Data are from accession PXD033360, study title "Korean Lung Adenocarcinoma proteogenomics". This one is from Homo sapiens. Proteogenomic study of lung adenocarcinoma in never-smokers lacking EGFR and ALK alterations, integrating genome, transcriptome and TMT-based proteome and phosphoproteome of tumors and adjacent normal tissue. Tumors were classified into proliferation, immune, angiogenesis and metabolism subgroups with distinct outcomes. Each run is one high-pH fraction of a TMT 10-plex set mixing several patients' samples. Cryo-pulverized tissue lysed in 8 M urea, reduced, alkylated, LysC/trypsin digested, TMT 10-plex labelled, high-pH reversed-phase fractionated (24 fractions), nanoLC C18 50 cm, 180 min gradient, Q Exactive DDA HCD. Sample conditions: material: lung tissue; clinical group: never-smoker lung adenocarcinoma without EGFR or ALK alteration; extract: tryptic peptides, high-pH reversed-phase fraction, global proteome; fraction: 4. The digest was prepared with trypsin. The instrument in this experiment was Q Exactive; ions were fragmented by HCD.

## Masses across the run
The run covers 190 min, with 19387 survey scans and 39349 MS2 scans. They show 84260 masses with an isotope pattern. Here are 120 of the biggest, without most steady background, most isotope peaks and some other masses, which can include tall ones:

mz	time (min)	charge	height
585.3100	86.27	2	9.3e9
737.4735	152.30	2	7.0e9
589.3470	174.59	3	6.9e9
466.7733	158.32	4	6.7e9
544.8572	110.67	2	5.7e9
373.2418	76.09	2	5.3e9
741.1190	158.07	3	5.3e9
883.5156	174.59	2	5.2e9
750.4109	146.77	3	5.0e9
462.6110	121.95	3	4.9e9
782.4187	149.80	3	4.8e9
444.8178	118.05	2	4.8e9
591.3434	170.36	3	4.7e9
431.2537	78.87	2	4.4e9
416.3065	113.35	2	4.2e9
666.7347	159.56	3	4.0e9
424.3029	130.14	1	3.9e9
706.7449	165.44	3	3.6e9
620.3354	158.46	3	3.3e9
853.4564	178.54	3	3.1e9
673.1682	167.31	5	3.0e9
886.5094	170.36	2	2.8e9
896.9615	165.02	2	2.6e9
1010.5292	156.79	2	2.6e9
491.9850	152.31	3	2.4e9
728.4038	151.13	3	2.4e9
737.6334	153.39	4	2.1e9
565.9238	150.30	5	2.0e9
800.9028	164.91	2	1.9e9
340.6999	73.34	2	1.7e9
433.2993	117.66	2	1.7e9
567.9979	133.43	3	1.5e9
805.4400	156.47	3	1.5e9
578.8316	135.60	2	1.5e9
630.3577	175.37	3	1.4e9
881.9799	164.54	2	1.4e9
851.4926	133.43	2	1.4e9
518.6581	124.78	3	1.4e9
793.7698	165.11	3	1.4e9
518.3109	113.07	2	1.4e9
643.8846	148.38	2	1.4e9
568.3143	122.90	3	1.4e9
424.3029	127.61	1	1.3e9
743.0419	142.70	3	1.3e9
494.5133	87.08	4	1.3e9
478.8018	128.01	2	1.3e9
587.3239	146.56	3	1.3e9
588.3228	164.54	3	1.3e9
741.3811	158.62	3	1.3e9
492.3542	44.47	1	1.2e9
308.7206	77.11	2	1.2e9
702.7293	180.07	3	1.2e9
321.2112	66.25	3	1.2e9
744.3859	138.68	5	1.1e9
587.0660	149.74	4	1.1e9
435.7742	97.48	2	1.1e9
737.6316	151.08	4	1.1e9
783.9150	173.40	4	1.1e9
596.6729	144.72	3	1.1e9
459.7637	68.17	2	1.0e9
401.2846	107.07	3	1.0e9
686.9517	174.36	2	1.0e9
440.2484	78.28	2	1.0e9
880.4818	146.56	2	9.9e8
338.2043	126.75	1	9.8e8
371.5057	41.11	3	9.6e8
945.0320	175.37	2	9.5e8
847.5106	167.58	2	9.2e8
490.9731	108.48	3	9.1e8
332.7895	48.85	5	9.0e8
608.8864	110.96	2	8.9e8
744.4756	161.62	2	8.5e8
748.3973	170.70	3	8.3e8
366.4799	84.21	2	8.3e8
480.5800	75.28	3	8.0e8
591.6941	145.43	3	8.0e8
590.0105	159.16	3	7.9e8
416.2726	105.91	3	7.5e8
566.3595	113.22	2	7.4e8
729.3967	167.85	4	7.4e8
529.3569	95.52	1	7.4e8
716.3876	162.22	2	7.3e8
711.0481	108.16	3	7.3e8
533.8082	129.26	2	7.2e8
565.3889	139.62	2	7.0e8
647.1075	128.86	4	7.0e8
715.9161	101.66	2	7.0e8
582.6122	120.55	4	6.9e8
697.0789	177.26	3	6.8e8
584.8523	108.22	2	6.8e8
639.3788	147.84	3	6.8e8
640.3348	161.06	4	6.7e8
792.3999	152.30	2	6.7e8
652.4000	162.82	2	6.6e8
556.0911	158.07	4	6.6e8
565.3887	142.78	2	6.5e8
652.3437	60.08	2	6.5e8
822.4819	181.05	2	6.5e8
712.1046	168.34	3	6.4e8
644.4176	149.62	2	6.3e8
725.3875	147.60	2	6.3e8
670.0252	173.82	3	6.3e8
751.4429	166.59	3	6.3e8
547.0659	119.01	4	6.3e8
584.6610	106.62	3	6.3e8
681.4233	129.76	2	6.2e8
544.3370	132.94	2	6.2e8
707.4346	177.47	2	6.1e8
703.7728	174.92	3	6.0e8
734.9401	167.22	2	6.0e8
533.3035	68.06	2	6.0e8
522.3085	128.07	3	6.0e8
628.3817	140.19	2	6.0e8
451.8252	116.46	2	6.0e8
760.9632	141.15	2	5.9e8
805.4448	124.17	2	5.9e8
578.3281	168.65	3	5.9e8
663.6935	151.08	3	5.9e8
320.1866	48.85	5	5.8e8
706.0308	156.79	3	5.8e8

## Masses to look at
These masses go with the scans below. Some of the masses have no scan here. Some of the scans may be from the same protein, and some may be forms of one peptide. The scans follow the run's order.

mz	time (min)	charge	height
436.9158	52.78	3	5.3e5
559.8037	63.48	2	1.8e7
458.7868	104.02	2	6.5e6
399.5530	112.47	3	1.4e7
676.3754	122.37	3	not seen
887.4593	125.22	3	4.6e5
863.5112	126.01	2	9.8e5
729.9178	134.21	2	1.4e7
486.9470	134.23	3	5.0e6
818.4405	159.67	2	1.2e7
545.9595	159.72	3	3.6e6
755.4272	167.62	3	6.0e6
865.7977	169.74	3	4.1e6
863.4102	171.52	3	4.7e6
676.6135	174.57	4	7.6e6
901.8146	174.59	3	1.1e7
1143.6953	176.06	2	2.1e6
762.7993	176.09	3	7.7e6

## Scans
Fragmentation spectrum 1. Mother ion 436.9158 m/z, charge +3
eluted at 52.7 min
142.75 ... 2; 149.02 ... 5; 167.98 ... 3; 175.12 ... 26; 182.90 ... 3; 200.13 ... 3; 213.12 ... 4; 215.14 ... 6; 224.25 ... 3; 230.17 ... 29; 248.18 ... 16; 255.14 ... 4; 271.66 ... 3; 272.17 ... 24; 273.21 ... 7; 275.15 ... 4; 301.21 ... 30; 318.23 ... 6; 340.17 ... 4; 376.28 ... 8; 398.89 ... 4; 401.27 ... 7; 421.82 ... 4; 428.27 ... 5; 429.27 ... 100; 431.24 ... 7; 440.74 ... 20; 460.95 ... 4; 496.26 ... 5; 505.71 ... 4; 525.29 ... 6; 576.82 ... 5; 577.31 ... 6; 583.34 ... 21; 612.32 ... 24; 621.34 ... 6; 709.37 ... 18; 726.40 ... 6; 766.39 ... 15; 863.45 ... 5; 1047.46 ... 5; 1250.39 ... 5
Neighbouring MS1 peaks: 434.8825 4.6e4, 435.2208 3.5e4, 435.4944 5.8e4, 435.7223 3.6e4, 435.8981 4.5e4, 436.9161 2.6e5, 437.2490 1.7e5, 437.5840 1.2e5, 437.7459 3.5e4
Peaks accounted for: 175.12 y1 +R, 272.17 y2 +P, 271.66 y4++ +NR, 726.40 y6 +PS, 440.74 y8++ +PG, 301.21 b1 +[+229.1629]-A, 429.27 b2 +Q, 583.34 b4 +PG, 255.14 y2-NH3, 525.29 y4-NH3, 612.32 y5-NH3, 709.37 y6-NH3, 766.39 y7-NH3, 496.26 y9-NH3++, 863.45 b7-H2O, 273.21 a1, 401.27 a2, 431.24 p-NH3+++, 230.17 intact tag
Best hit: [+229.1629]-AQPGPSNRPR
Chance of being right: 99%
Other possibilities: none in contention

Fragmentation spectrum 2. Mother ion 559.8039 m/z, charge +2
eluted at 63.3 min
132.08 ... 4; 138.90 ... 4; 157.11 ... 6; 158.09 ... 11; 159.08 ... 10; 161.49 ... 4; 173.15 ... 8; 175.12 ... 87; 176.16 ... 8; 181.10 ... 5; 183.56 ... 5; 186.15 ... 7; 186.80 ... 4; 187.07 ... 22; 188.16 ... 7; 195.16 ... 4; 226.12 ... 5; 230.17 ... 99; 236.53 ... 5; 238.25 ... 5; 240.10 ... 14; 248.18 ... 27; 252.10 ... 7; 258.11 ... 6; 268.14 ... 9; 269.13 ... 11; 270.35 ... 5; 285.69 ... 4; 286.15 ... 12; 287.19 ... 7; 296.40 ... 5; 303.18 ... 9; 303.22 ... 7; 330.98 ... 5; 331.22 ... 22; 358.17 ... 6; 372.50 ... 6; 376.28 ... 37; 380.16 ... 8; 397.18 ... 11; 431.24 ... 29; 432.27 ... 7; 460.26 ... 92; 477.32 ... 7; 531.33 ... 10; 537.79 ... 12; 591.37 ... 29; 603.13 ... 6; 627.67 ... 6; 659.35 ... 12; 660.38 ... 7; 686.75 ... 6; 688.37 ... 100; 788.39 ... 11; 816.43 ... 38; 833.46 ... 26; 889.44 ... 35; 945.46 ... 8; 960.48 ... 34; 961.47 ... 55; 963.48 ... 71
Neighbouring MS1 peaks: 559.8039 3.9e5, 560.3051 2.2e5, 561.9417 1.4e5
Peaks accounted for: 175.12 y1 +R, 303.18 y2 +Q, 431.24 y3 +Q, 659.35 y5 +VE, 788.39 y6 +E, 331.22 b1 +[+229.1629]-T, 460.26 b2 +E, 688.37 b4 +VE, 816.43 b5 +Q, 157.11 y1-H2O, 158.09 y1-NH3, 286.15 y2-NH3, 303.22 a1, 432.27 a2, 531.33 a3, 660.38 a4, 230.17 intact tag
Best hit: [+229.1629]-TEVEQQR
Chance of being right: 90%
Other possibilities: none in contention

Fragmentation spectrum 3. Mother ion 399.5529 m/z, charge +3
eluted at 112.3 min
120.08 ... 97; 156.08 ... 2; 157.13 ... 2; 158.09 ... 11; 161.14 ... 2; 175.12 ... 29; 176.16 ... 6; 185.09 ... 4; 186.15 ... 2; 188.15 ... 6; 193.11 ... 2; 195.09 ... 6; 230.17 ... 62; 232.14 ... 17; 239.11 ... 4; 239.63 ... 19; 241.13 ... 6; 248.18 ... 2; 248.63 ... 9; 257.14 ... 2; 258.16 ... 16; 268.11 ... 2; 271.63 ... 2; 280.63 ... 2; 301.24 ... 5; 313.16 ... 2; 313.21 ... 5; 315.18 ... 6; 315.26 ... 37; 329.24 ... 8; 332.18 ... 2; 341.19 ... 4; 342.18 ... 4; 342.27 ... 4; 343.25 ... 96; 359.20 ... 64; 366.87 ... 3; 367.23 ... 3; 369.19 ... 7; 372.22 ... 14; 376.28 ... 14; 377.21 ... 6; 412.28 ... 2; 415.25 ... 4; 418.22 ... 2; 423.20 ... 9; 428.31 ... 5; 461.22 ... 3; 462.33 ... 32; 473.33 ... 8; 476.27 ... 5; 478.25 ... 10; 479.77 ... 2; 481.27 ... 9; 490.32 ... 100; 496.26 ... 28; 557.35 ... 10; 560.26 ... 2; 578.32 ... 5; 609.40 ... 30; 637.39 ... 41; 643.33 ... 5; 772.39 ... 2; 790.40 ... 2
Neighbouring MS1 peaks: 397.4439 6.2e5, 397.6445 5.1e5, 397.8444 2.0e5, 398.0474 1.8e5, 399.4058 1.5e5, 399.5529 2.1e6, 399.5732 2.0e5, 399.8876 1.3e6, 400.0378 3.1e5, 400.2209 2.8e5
Peaks accounted for: 175.12 y1 +R, 423.20 y3 +TM[+15.9949], 560.26 y4 +H, 280.63 y4++, 343.25 b1 +[+229.1629]-L, 490.32 b2 +F, 637.39 b3 +F, 158.09 y1-NH3, 258.16 y2-CH4SO, 359.20 y3-CH4SO, 496.26 y4-CH4SO, 248.63 y4-CH4SO++, 271.63 y4-H2O++, 643.33 y5-CH4SO, 790.40 y6-CH4SO, 315.26 a1, 462.33 a2, 609.40 a3, 239.11 int HT, 120.08 imm(F), 230.17 intact tag
Best hit: [+229.1629]-LFFHTM[+15.9949]R
Chance of being right: 95%
Other possibilities: none in contention

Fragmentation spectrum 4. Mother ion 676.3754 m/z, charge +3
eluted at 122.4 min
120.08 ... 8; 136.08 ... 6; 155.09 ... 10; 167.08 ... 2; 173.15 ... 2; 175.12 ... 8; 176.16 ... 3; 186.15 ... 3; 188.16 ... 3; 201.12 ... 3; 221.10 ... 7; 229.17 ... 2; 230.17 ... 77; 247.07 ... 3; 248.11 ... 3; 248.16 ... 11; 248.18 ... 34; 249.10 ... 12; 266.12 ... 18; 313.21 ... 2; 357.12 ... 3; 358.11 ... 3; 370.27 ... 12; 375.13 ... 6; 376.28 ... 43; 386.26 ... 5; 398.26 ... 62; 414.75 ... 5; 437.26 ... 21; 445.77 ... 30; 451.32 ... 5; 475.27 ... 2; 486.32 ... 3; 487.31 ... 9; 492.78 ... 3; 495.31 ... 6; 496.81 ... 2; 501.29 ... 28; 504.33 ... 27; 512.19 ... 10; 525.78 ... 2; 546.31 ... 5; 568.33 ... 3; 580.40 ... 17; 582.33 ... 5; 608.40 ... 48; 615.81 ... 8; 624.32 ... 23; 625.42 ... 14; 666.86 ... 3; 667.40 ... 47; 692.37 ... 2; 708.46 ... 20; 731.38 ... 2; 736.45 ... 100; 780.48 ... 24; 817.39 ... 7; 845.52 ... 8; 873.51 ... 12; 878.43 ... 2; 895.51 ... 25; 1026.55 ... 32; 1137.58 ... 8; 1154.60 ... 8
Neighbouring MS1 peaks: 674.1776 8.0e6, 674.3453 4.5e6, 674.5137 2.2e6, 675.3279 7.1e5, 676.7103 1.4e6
Peaks accounted for: 376.28 y1 +K[+229.1629], 504.33 y2 +Q, 667.40 y3 +Y, 780.48 y4 +I, 895.51 y5 +D, 1026.55 y6 +M, 1154.60 y7 +Q, 398.26 b2 +[+229.1629]-PA, 495.31 b3 +P, 608.40 b4 +L, 736.45 b5 +Q, 873.51 b6 +H, 437.26 b6++, 501.29 b7++ +Q, 624.32 b9++ +MD, 486.32 y2-H2O, 487.31 y2-NH3, 1137.58 y7-NH3, 492.78 b7-NH3++, 615.81 b9-NH3++, 370.27 a2, 580.40 a4, 708.46 a5, 845.52 a6, 247.07 int MD, 266.12 int QH, 375.13 int QMD, 512.19 int HQMD, 136.08 imm(Y), 230.17 intact tag
Best hit: [+229.1629]-PAPLQHQMDIYQK[+229.1629]
Chance of being right: 99%
Other possibilities: none in contention

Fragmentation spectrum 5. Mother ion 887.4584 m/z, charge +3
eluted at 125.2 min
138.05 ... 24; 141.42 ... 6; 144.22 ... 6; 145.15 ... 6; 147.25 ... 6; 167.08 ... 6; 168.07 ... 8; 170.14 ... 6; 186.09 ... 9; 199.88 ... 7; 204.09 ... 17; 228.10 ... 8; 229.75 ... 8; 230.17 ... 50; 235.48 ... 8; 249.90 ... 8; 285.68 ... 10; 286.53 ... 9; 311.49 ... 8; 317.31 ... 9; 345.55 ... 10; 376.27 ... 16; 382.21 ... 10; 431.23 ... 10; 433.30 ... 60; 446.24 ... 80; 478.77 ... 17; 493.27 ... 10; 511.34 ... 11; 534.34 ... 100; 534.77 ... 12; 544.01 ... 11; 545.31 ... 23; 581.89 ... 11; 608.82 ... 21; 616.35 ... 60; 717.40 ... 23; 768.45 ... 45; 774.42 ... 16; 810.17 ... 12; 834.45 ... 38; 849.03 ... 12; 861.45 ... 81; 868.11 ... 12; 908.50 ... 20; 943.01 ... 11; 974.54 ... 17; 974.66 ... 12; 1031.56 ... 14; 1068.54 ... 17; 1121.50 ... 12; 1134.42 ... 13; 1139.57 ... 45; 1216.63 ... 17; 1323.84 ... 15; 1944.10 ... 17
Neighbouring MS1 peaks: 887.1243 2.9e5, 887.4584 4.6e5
Peaks accounted for: 376.27 y1 +K[+229.1629], 433.30 y2 +G, 534.34 y3 +T, 768.45 y5 +AY, 446.24 b2 +[+229.1629]-TD, 545.31 b3 +V, 616.35 b4 +A, 717.40 b5 +T, 774.42 b6 +G, 861.45 b7 +S, 974.54 b8 +L, 1031.56 b9 +G, 1216.63 b11 +QG, 908.50 y7-CH4SO, 1068.54 y8-CH4SO, 1139.57 y9-CH4SO, 186.09 int GQ, 230.17 intact tag
Best hit: [+229.1629]-TDVATGSLGQGLGAAC[+57.0215]GM[+15.9949]AYTGK[+229.1629]
Chance of being right: 90%
Other possibilities: none in contention

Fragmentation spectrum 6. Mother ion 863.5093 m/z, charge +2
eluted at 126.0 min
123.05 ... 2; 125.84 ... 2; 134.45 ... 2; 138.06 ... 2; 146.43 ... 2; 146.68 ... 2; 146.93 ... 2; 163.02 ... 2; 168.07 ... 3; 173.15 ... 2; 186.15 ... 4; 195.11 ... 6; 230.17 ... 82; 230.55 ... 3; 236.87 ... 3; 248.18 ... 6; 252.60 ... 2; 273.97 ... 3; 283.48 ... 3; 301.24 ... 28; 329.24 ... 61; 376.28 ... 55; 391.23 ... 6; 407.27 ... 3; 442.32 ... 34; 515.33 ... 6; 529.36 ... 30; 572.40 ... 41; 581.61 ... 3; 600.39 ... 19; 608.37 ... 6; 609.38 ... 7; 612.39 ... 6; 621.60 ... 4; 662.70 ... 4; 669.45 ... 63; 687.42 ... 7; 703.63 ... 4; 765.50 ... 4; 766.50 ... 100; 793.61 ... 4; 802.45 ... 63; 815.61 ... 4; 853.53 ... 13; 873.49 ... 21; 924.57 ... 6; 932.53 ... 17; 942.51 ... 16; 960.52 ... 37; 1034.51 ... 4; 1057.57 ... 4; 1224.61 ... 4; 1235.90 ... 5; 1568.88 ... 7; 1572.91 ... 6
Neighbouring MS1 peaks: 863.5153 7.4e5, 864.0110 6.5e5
Peaks accounted for: 376.28 y1 +K[+229.1629], 572.40 y3 +PV, 669.45 y4 +P, 766.50 y5 +P, 853.53 y6 +S, 924.57 y7 +A, 329.24 b1 +[+229.1629]-V, 442.32 b2 +L, 529.36 b3 +S, 600.39 b4 +A, 687.42 b5 +S, 802.45 b6 +D, 873.49 b7 +A, 960.52 b8 +S, 1057.57 b9 +P, 942.51 b8-H2O, 301.24 a1, 932.53 a8, 195.11 int PP, 391.23 int PPPV, 230.17 intact tag
Best hit: [+229.1629]-VLSASDASPPPVK[+229.1629]
Chance of being right: 99%
Other possibilities: none in contention

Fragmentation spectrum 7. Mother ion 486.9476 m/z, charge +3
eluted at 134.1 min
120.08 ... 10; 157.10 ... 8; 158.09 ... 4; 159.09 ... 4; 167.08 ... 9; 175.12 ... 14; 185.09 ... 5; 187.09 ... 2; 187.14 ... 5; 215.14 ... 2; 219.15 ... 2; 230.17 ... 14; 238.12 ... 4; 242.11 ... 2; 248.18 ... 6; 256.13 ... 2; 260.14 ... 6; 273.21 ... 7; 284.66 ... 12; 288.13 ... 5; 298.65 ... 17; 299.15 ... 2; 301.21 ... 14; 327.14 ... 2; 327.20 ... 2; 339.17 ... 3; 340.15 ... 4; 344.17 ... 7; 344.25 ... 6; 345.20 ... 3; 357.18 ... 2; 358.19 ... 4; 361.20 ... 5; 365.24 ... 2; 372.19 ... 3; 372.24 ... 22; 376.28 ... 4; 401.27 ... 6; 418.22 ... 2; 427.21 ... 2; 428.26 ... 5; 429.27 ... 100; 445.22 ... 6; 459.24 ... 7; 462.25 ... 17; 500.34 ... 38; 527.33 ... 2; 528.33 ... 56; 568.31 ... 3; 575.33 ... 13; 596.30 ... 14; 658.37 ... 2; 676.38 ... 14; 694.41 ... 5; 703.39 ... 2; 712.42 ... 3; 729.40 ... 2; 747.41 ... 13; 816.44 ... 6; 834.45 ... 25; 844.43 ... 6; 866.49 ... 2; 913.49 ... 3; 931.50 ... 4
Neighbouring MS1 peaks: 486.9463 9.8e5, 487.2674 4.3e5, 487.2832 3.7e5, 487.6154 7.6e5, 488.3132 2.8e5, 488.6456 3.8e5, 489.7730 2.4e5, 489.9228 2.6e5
Peaks accounted for: 175.12 y1 +R, 361.20 y2 +W, 462.25 y3 +T, 575.33 y4 +I, 676.38 y5 +T, 747.41 y6 +A, 834.45 y7 +S, 931.50 y8 +P, 301.21 b1 +[+229.1629]-A, 372.24 b2 +A, 429.27 b3 +G, 528.33 b4 +V, 712.42 b6 +PS, 158.09 y1-NH3, 344.17 y2-NH3, 445.22 y3-NH3, 658.37 y5-H2O, 729.40 y6-H2O, 816.44 y7-H2O, 913.49 y8-H2O, 694.41 b6-H2O, 866.49 b8-H2O, 273.21 a1, 344.25 a2, 401.27 a3, 500.34 a4, 157.10 int GV, 167.08 int PS-H2O, 185.09 int PS, 187.14 int TI-CO, 215.14 int TI, 238.12 int PSA-H2O, 256.13 int PSA, 260.14 int TW-CO, 288.13 int TW, 357.18 int PSAT, 159.09 imm(W), 230.17 intact tag
Best hit: [+229.1629]-AAGVPSATITWR
Chance of being right: 99%
Other possibilities: none in contention

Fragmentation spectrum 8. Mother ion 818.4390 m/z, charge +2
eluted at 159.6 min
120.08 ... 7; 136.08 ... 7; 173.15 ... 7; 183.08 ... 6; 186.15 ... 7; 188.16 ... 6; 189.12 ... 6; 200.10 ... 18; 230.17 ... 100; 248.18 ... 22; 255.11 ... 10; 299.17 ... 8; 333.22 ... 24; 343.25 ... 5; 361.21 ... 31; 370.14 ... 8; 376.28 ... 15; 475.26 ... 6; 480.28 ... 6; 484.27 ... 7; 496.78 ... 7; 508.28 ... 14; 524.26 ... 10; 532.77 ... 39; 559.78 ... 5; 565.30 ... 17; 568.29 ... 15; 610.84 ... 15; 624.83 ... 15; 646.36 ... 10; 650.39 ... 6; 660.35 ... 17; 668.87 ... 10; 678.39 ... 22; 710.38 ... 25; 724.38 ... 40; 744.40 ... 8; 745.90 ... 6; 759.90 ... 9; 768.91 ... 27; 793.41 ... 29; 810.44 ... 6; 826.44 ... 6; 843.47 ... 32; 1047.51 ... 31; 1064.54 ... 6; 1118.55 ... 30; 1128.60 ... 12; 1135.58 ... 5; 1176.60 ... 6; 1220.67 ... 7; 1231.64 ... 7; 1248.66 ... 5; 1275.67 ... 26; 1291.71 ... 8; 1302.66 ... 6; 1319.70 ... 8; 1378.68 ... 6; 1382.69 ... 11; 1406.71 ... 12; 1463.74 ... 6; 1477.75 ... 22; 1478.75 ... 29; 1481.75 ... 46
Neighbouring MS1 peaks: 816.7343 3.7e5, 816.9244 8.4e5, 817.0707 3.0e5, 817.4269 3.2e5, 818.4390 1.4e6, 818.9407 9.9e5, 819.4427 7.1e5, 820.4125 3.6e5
Peaks accounted for: 189.12 y2 +AV, 843.47 y8, 1128.60 y11 +GID, 1275.67 y12 +F, 361.21 b1 +[+229.1629]-M, 508.28 b2 +F, 565.30 b3 +G, 678.39 b4 +I, 793.41 b5 +D, 475.26 b6++ +R, 1064.54 b7 +D, 532.77 b7++, 1135.58 b8 +A, 568.29 b8++, 1248.66 b9 +I, 624.83 b9++, 1319.70 b10 +A, 660.35 b10++, 724.38 b11++ +Q, 759.90 b12++ +A, 299.17 y3-H2O, 826.44 y8-NH3, 1047.51 b7-NH3, 524.26 b7-NH3++, 1118.55 b8-NH3, 559.78 b8-NH3++, 1231.64 b9-NH3, 1302.66 b10-NH3, 333.22 a1, 480.28 a2, 650.39 a4, 1220.67 a9, 1291.71 a10, 200.10 int AQ, 120.08 imm(F), 230.17 intact tag
Best hit: [+229.1629]-MFGIDRDAIAQAV
Chance of being right: 99%
Other possibilities: none in contention

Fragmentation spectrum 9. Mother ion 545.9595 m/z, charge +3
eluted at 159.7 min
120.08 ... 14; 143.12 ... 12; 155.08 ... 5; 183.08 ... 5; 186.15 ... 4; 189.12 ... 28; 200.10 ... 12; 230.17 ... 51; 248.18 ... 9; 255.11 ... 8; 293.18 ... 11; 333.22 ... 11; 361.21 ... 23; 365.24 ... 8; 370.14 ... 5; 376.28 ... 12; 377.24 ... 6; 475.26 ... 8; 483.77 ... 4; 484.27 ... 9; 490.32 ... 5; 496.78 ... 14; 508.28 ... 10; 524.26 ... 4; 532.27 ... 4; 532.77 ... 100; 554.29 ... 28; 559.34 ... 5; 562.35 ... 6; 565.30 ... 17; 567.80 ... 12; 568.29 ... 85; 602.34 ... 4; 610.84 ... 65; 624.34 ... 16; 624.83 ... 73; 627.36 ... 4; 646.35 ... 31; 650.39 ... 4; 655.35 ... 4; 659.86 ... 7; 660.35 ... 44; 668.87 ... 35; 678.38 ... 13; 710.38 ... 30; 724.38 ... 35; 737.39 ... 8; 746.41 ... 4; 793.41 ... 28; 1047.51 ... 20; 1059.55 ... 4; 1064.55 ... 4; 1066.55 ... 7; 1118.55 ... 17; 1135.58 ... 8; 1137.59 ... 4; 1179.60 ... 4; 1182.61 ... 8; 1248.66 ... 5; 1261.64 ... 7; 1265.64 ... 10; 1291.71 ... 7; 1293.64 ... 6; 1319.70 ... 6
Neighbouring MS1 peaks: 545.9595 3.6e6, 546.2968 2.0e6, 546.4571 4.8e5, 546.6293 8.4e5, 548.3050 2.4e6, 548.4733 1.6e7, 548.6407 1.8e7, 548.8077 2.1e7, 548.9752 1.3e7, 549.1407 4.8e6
The same neutral mass as scan 8, at another charge and at about the same time. The peaks in common include scan 8's b8, b8++, b9, b9++, b10, b10++, b11++ and y2.
Peaks accounted for: 189.12 y2 +AV, 361.21 b1 +[+229.1629]-M, 508.28 b2 +F, 565.30 b3 +G, 678.38 b4 +I, 793.41 b5 +D, 475.26 b6++ +R, 1064.55 b7 +D, 532.77 b7++, 1135.58 b8 +A, 568.29 b8++, 1248.66 b9 +I, 624.83 b9++, 1319.70 b10 +A, 660.35 b10++, 724.38 b11++ +Q, 1047.51 b7-NH3, 524.26 b7-NH3++, 1118.55 b8-NH3, 333.22 a1, 650.39 a4, 1291.71 a10, 200.10 int AQ, 120.08 imm(F), 230.17 intact tag
Best hit: [+229.1629]-MFGIDRDAIAQAV
Chance of being right: 99%
Other possibilities: none in contention

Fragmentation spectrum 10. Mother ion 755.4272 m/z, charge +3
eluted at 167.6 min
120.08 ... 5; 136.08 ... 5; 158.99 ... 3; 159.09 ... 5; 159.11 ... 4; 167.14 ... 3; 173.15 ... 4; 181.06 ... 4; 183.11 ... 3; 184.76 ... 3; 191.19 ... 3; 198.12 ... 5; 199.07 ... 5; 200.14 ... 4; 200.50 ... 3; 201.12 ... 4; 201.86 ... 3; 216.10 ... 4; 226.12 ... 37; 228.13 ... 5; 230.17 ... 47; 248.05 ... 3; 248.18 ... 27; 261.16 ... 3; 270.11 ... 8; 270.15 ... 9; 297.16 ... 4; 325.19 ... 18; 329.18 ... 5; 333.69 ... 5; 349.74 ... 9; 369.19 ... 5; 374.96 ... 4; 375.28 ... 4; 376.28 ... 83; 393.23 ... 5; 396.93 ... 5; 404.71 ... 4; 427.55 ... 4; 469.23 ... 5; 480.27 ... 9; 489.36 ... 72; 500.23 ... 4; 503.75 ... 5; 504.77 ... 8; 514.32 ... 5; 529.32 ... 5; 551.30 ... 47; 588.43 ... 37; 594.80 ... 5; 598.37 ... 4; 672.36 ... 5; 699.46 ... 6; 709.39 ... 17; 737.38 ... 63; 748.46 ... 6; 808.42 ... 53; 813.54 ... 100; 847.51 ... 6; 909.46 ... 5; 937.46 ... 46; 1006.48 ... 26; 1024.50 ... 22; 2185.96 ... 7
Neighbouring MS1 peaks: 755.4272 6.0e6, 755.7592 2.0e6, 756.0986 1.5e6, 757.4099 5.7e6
Peaks accounted for: 376.28 y1 +K[+229.1629], 489.36 y2 +I, 588.43 y3 +V, 813.54 y5 +PQ, 393.23 b1 +[+229.1629]-Y, 480.27 b2 +S, 551.30 b3 +A, 737.38 b4 +W, 808.42 b5 +A, 937.46 b6 +E, 1024.50 b7 +S, 699.46 y4-NH3, 1006.48 b7-H2O, 709.39 a4, 909.46 a6, 183.11 int VT-H2O, 198.12 int PQ-CO, 200.14 int NL-CO, 201.12 int VT, 216.10 int TN, 226.12 int PQ, 228.13 int NL, 325.19 int NLP, 329.18 int TNL, 136.08 imm(Y), 159.09 imm(W), 230.17 intact tag
Best hit: [+229.1629]-YSAWAESVTNLPQVIK[+229.1629]
Chance of being right: 99%
Other possibilities: none in contention

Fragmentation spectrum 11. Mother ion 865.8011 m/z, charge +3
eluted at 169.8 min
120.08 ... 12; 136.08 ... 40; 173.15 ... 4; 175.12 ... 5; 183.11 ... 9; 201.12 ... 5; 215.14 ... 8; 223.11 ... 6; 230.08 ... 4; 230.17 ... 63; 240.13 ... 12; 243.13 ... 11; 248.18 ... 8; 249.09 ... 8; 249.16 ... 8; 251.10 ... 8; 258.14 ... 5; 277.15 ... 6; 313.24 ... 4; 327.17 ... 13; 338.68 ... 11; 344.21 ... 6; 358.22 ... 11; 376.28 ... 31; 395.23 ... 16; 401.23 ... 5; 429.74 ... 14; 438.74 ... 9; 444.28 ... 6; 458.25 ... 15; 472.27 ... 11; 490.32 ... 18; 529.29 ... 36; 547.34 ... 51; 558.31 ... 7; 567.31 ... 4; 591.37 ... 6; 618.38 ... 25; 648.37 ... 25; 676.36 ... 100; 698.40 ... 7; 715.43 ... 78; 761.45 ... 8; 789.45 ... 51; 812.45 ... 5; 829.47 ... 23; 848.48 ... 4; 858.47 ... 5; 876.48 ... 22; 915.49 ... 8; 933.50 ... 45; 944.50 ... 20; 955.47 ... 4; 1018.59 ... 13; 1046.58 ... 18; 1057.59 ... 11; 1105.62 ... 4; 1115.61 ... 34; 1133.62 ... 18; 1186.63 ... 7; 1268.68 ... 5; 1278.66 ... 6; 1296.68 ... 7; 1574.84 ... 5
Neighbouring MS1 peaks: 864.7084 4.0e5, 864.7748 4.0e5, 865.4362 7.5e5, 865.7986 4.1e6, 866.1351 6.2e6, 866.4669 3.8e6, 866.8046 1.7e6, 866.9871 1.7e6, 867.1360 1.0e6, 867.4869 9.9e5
Peaks accounted for: 376.28 y1 +K[+229.1629], 490.32 y2 +N, 547.34 y3 +G, 618.38 y4 +A, 715.43 y5 +P, 358.22 y5++, 829.47 y6 +N, 944.50 y7 +D, 1057.59 y8 +L, 1186.63 y9 +E, 344.21 b2 +[+229.1629]-GG, 401.23 b3 +G, 472.27 b4 +A, 529.29 b5 +G, 676.36 b6 +F, 789.45 b7 +I, 876.48 b8 +S, 933.50 b9 +G, 1046.58 b10 +L, 1133.62 b11 +S, 1296.68 b12 +Y, 698.40 y5-NH3, 812.45 y6-NH3, 858.47 b8-H2O, 915.49 b9-H2O, 1115.61 b11-H2O, 1278.66 b12-H2O, 444.28 a4, 648.37 a6, 761.45 a7, 848.48 a8, 1018.59 a10, 1105.62 a11, 1268.68 a12, 183.11 int IS-H2O, 201.12 int IS, 215.14 int LE-CO, 223.11 int SY-CO, 230.08 int DN, 240.13 int ISG-H2O, 243.13 int LE, 249.16 int YL-CO, 251.10 int SY, 258.14 int ISG, 277.15 int YL, 120.08 imm(F), 136.08 imm(Y), 230.17 intact tag
Best hit: [+229.1629]-GGGAGFISGLSYLELDNPAGNK[+229.1629]
Chance of being right: 99%
Other possibilities: none in contention

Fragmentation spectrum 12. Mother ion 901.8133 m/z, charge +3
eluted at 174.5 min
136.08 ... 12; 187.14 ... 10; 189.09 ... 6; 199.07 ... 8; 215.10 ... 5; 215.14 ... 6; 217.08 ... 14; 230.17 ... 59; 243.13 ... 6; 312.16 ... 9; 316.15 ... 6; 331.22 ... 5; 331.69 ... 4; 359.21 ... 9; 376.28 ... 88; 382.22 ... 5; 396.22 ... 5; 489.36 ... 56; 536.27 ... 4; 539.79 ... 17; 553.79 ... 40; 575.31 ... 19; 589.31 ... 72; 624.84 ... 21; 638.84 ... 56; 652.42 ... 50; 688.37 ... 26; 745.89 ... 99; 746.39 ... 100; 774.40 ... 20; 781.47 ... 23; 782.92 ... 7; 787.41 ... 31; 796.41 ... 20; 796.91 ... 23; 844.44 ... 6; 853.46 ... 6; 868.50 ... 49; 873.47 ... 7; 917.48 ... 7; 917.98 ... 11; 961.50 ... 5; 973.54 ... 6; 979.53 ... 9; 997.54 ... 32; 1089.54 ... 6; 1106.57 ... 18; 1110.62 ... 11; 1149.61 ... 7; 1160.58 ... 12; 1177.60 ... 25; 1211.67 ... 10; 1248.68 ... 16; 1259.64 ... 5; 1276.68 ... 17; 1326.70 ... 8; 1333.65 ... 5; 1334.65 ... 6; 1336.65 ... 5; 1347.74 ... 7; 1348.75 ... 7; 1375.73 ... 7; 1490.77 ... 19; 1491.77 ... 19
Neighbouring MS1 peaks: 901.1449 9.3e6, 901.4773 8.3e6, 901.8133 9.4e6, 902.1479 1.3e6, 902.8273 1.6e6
Peaks accounted for: 376.28 y1 +K[+229.1629], 489.36 y2 +L, 652.42 y3 +Y, 781.47 y4 +E, 868.50 y5 +S, 997.54 y6 +E, 1110.62 y7 +L, 1211.67 y8 +T, 1326.70 y9 +D, 359.21 b1 +[+229.1629]-E, 331.69 b3++ +FR, 396.22 b4++ +E, 1106.57 b7 +VSE, 553.79 b7++, 1177.60 b8 +A, 589.31 b8++, 1276.68 b9 +V, 638.84 b9++, 1375.73 b10 +V, 688.37 b10++, 1490.77 b11 +D, 745.89 b11++, 796.41 b12++ +T, 917.48 b14++ +LE, 979.53 y6-H2O, 774.40 b4-NH3, 873.47 b5-NH3, 1089.54 b7-NH3, 1160.58 b8-NH3, 1259.64 b9-NH3, 787.41 b12-H2O++, 844.44 b13-NH3++, 331.22 a1, 1149.61 a8, 1248.68 a9, 1347.74 a10, 187.14 int TL-CO, 189.09 int SE-CO, 199.07 int SE-H2O, 215.10 int VD, 215.14 int TL, 217.08 int SE, 243.13 int LE, 316.15 int EVS, 136.08 imm(Y), 230.17 intact tag, 746.39 b11++ isotope, 796.91 b12++ isotope, 917.98 b14++ isotope, 1348.75 a10 isotope, 1491.77 b11 isotope
Best hit: [+229.1629]-EFREVSEAVVDTLESEYLK[+229.1629] with an M+2 precursor
Chance of being right: 90%
Other possibilities: none in contention

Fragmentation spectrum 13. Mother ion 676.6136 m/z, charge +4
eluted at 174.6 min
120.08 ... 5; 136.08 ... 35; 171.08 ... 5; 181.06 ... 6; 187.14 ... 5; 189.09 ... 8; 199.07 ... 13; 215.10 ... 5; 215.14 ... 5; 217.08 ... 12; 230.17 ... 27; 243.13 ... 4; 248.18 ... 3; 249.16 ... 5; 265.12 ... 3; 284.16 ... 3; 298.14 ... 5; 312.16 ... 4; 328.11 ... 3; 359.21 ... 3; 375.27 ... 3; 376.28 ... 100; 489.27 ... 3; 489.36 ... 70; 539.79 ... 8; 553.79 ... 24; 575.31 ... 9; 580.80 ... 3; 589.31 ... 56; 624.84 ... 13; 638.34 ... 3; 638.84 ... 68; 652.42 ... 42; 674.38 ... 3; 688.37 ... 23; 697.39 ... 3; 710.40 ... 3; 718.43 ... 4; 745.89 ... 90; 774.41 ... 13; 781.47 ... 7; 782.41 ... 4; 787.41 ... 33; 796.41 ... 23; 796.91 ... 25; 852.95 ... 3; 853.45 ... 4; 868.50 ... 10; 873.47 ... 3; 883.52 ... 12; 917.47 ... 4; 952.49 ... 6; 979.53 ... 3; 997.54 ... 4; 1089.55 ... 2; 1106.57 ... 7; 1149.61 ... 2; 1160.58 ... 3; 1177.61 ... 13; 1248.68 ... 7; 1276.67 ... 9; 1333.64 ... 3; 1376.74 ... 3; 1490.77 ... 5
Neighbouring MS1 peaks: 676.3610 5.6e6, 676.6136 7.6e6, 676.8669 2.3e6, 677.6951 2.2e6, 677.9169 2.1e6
Peaks accounted for: 376.28 y1 +K[+229.1629], 489.36 y2 +L, 652.42 y3 +Y, 781.47 y4 +E, 868.50 y5 +S, 997.54 y6 +E, 359.21 b1 +[+229.1629]-E, 489.27 b6++, 1106.57 b7 +E, 553.79 b7++, 1177.61 b8 +A, 589.31 b8++, 1276.67 b9 +V, 638.84 b9++, 688.37 b10++ +V, 1490.77 b11 +D, 745.89 b11++, 796.41 b12++ +T, 852.95 b13++ +L, 917.47 b14++ +E, 979.53 y6-H2O, 774.41 b4-NH3, 873.47 b5-NH3, 1089.55 b7-NH3, 1160.58 b8-NH3, 580.80 b8-NH3++, 787.41 b12-H2O++, 1149.61 a8, 1248.68 a9, 187.14 int TL-CO, 189.09 int SE-CO, 199.07 int SE-H2O, 215.10 int VD, 215.14 int TL, 217.08 int SE, 243.13 int LE, 120.08 imm(F), 136.08 imm(Y), 230.17 intact tag, 796.91 b12++ isotope, 853.45 b13++ isotope
Best hit: [+229.1629]-EFREVSEAVVDTLESEYLK[+229.1629] with an M+2 precursor
Chance of being right: 99%
Other possibilities: none in contention

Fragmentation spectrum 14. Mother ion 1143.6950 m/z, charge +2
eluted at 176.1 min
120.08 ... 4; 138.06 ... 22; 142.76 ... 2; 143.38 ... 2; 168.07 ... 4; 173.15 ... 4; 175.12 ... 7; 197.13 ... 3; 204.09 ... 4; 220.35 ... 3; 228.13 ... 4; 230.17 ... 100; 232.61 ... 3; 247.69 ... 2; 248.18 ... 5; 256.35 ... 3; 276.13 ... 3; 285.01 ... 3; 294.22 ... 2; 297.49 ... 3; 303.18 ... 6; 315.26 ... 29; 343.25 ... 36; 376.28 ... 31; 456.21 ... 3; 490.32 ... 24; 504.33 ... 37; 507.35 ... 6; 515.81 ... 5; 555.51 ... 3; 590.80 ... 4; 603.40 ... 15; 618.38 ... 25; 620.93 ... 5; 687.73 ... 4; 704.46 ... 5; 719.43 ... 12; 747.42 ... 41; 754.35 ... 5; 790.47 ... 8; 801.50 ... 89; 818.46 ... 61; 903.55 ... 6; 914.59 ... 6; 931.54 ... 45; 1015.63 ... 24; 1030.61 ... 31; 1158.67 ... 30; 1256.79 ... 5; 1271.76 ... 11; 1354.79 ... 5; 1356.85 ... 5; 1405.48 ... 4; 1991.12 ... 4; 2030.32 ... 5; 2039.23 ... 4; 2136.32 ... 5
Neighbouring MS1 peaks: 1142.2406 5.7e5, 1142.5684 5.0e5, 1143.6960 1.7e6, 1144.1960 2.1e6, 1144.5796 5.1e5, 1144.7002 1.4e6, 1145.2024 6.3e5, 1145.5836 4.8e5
Peaks accounted for: 376.28 y1 +K[+229.1629], 504.33 y2 +Q, 603.40 y3 +V, 704.46 y4 +T, 801.50 y5 +P, 914.59 y6 +L, 1015.63 y7 +T, 1256.79 y9 +QI, 343.25 b1 +[+229.1629]-I, 490.32 b2 +F, 618.38 b3 +Q, 747.42 b4 +E, 818.46 b5 +A, 931.54 b6 +L, 1030.61 b7 +V, 1158.67 b8 +Q, 1271.76 b9 +I, 1354.79 b10-H2O, 315.26 a1, 719.43 a4, 790.47 a5, 903.55 a6, 228.13 int VQ, 276.13 int FQ, 120.08 imm(F), 230.17 intact tag
Best hit: [+229.1629]-IFQEALVQITLPTVQK[+229.1629]
Chance of being right: 99%
Other possibilities: none in contention

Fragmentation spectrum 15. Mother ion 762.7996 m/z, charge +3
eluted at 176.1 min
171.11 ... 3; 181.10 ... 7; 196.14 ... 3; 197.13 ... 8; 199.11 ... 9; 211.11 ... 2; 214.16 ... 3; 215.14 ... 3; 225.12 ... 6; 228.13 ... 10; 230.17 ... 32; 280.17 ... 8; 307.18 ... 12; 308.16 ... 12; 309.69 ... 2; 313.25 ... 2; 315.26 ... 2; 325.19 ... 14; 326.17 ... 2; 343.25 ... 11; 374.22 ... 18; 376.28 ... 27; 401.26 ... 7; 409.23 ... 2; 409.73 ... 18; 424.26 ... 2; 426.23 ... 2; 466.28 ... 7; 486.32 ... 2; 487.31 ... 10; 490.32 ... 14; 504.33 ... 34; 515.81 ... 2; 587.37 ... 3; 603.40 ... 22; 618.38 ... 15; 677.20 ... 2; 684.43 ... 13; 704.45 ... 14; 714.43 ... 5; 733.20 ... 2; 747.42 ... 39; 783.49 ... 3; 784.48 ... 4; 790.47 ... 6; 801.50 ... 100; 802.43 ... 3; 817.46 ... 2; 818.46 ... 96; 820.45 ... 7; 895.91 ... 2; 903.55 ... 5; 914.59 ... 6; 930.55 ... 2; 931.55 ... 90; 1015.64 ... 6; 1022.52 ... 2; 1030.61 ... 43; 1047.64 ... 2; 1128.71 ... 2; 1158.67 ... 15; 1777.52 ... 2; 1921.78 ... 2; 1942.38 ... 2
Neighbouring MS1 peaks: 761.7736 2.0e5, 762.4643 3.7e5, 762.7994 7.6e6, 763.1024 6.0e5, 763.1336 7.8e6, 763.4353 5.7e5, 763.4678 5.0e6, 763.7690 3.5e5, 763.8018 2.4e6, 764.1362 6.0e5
The same neutral mass as scan 14, in a different charge state and at about the same time. Shared peaks include scan 14's b8, y1, y2, y3, y4, y5, y6 and y7.
Peaks accounted for: 376.28 y1 +K[+229.1629], 504.33 y2 +Q, 603.40 y3 +V, 704.45 y4 +T, 801.50 y5 +P, 401.26 y5++, 914.59 y6 +L, 1015.64 y7 +T, 1128.71 y8 +I, 343.25 b1 +[+229.1629]-I, 490.32 b2 +F, 618.38 b3 +Q, 747.42 b4 +E, 818.46 b5 +A, 931.55 b6 +L, 1030.61 b7 +V, 1158.67 b8 +Q, 486.32 y2-H2O, 487.31 y2-NH3, 783.49 y5-H2O, 784.48 y5-NH3, 315.26 a1, 790.47 a5, 903.55 a6, 171.11 int PT-CO, 181.10 int PT-H2O, 197.13 int IT-H2O, 199.11 int PT, 215.14 int IT, 228.13 int VQ, 426.23 int PTVQ, 230.17 intact tag
Best hit: [+229.1629]-IFQEALVQITLPTVQK[+229.1629]
Chance of being right: 99%
Other possibilities: none in contention

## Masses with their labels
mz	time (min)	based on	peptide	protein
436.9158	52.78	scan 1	[+229.1629]-AQPGPSNRPR	HSPG2
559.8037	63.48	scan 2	[+229.1629]-TEVEQQR	NIBAN1
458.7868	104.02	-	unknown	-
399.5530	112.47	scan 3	[+229.1629]-LFFHTM[+15.9949]R	TKT
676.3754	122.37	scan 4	[+229.1629]-PAPLQHQMDIYQK[+229.1629]	TKT
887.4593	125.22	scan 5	[+229.1629]-TDVATGSLGQGLGAAC[+57.0215]GM[+15.9949]AYTGK[+229.1629]	TKT
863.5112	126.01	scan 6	[+229.1629]-VLSASDASPPPVK[+229.1629]	HSPG2
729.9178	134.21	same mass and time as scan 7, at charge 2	[+229.1629]-AAGVPSATITWR	HSPG2
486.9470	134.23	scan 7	[+229.1629]-AAGVPSATITWR	HSPG2
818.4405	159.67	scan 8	[+229.1629]-MFGIDRDAIAQAV	TKT
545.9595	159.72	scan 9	[+229.1629]-MFGIDRDAIAQAV	TKT
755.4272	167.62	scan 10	[+229.1629]-YSAWAESVTNLPQVIK[+229.1629]	C7
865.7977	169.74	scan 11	[+229.1629]-GGGAGFISGLSYLELDNPAGNK[+229.1629]	C7
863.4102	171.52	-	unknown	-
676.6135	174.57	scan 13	[+229.1629]-EFREVSEAVVDTLESEYLK[+229.1629] with an M+2 precursor	HSPG2
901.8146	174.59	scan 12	[+229.1629]-EFREVSEAVVDTLESEYLK[+229.1629] with an M+2 precursor	HSPG2
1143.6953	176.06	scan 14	[+229.1629]-IFQEALVQITLPTVQK[+229.1629]	NIBAN1
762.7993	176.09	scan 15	[+229.1629]-IFQEALVQITLPTVQK[+229.1629]	NIBAN1

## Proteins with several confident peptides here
- Scans 1, 6, 7, 12 and 13: 4 peptides of Basement membrane-specific heparan sulfate proteoglycan core protein (HSPG2, P98160). These scans cover residues 107-125, 1514-1523, 1979-1990 and 2042-2054 of its 4391 residues.
- Scans 2, 14 and 15: 2 peptides of Protein Niban 1 (NIBAN1, Q9BZQ8). These scans cover residues 46-52 and 495-510 of its 928 residues.
- Scans 3, 4, 5, 8 and 9: 4 peptides of Transketolase (TKT, P29401). These scans cover residues 51-57, 118-140, 192-204 and 604-616 of its 623 residues.
- Scans 10 and 11: 2 peptides of Complement component C7 (C7, P10643). These scans cover residues 379-400 and 403-418 of its 843 residues.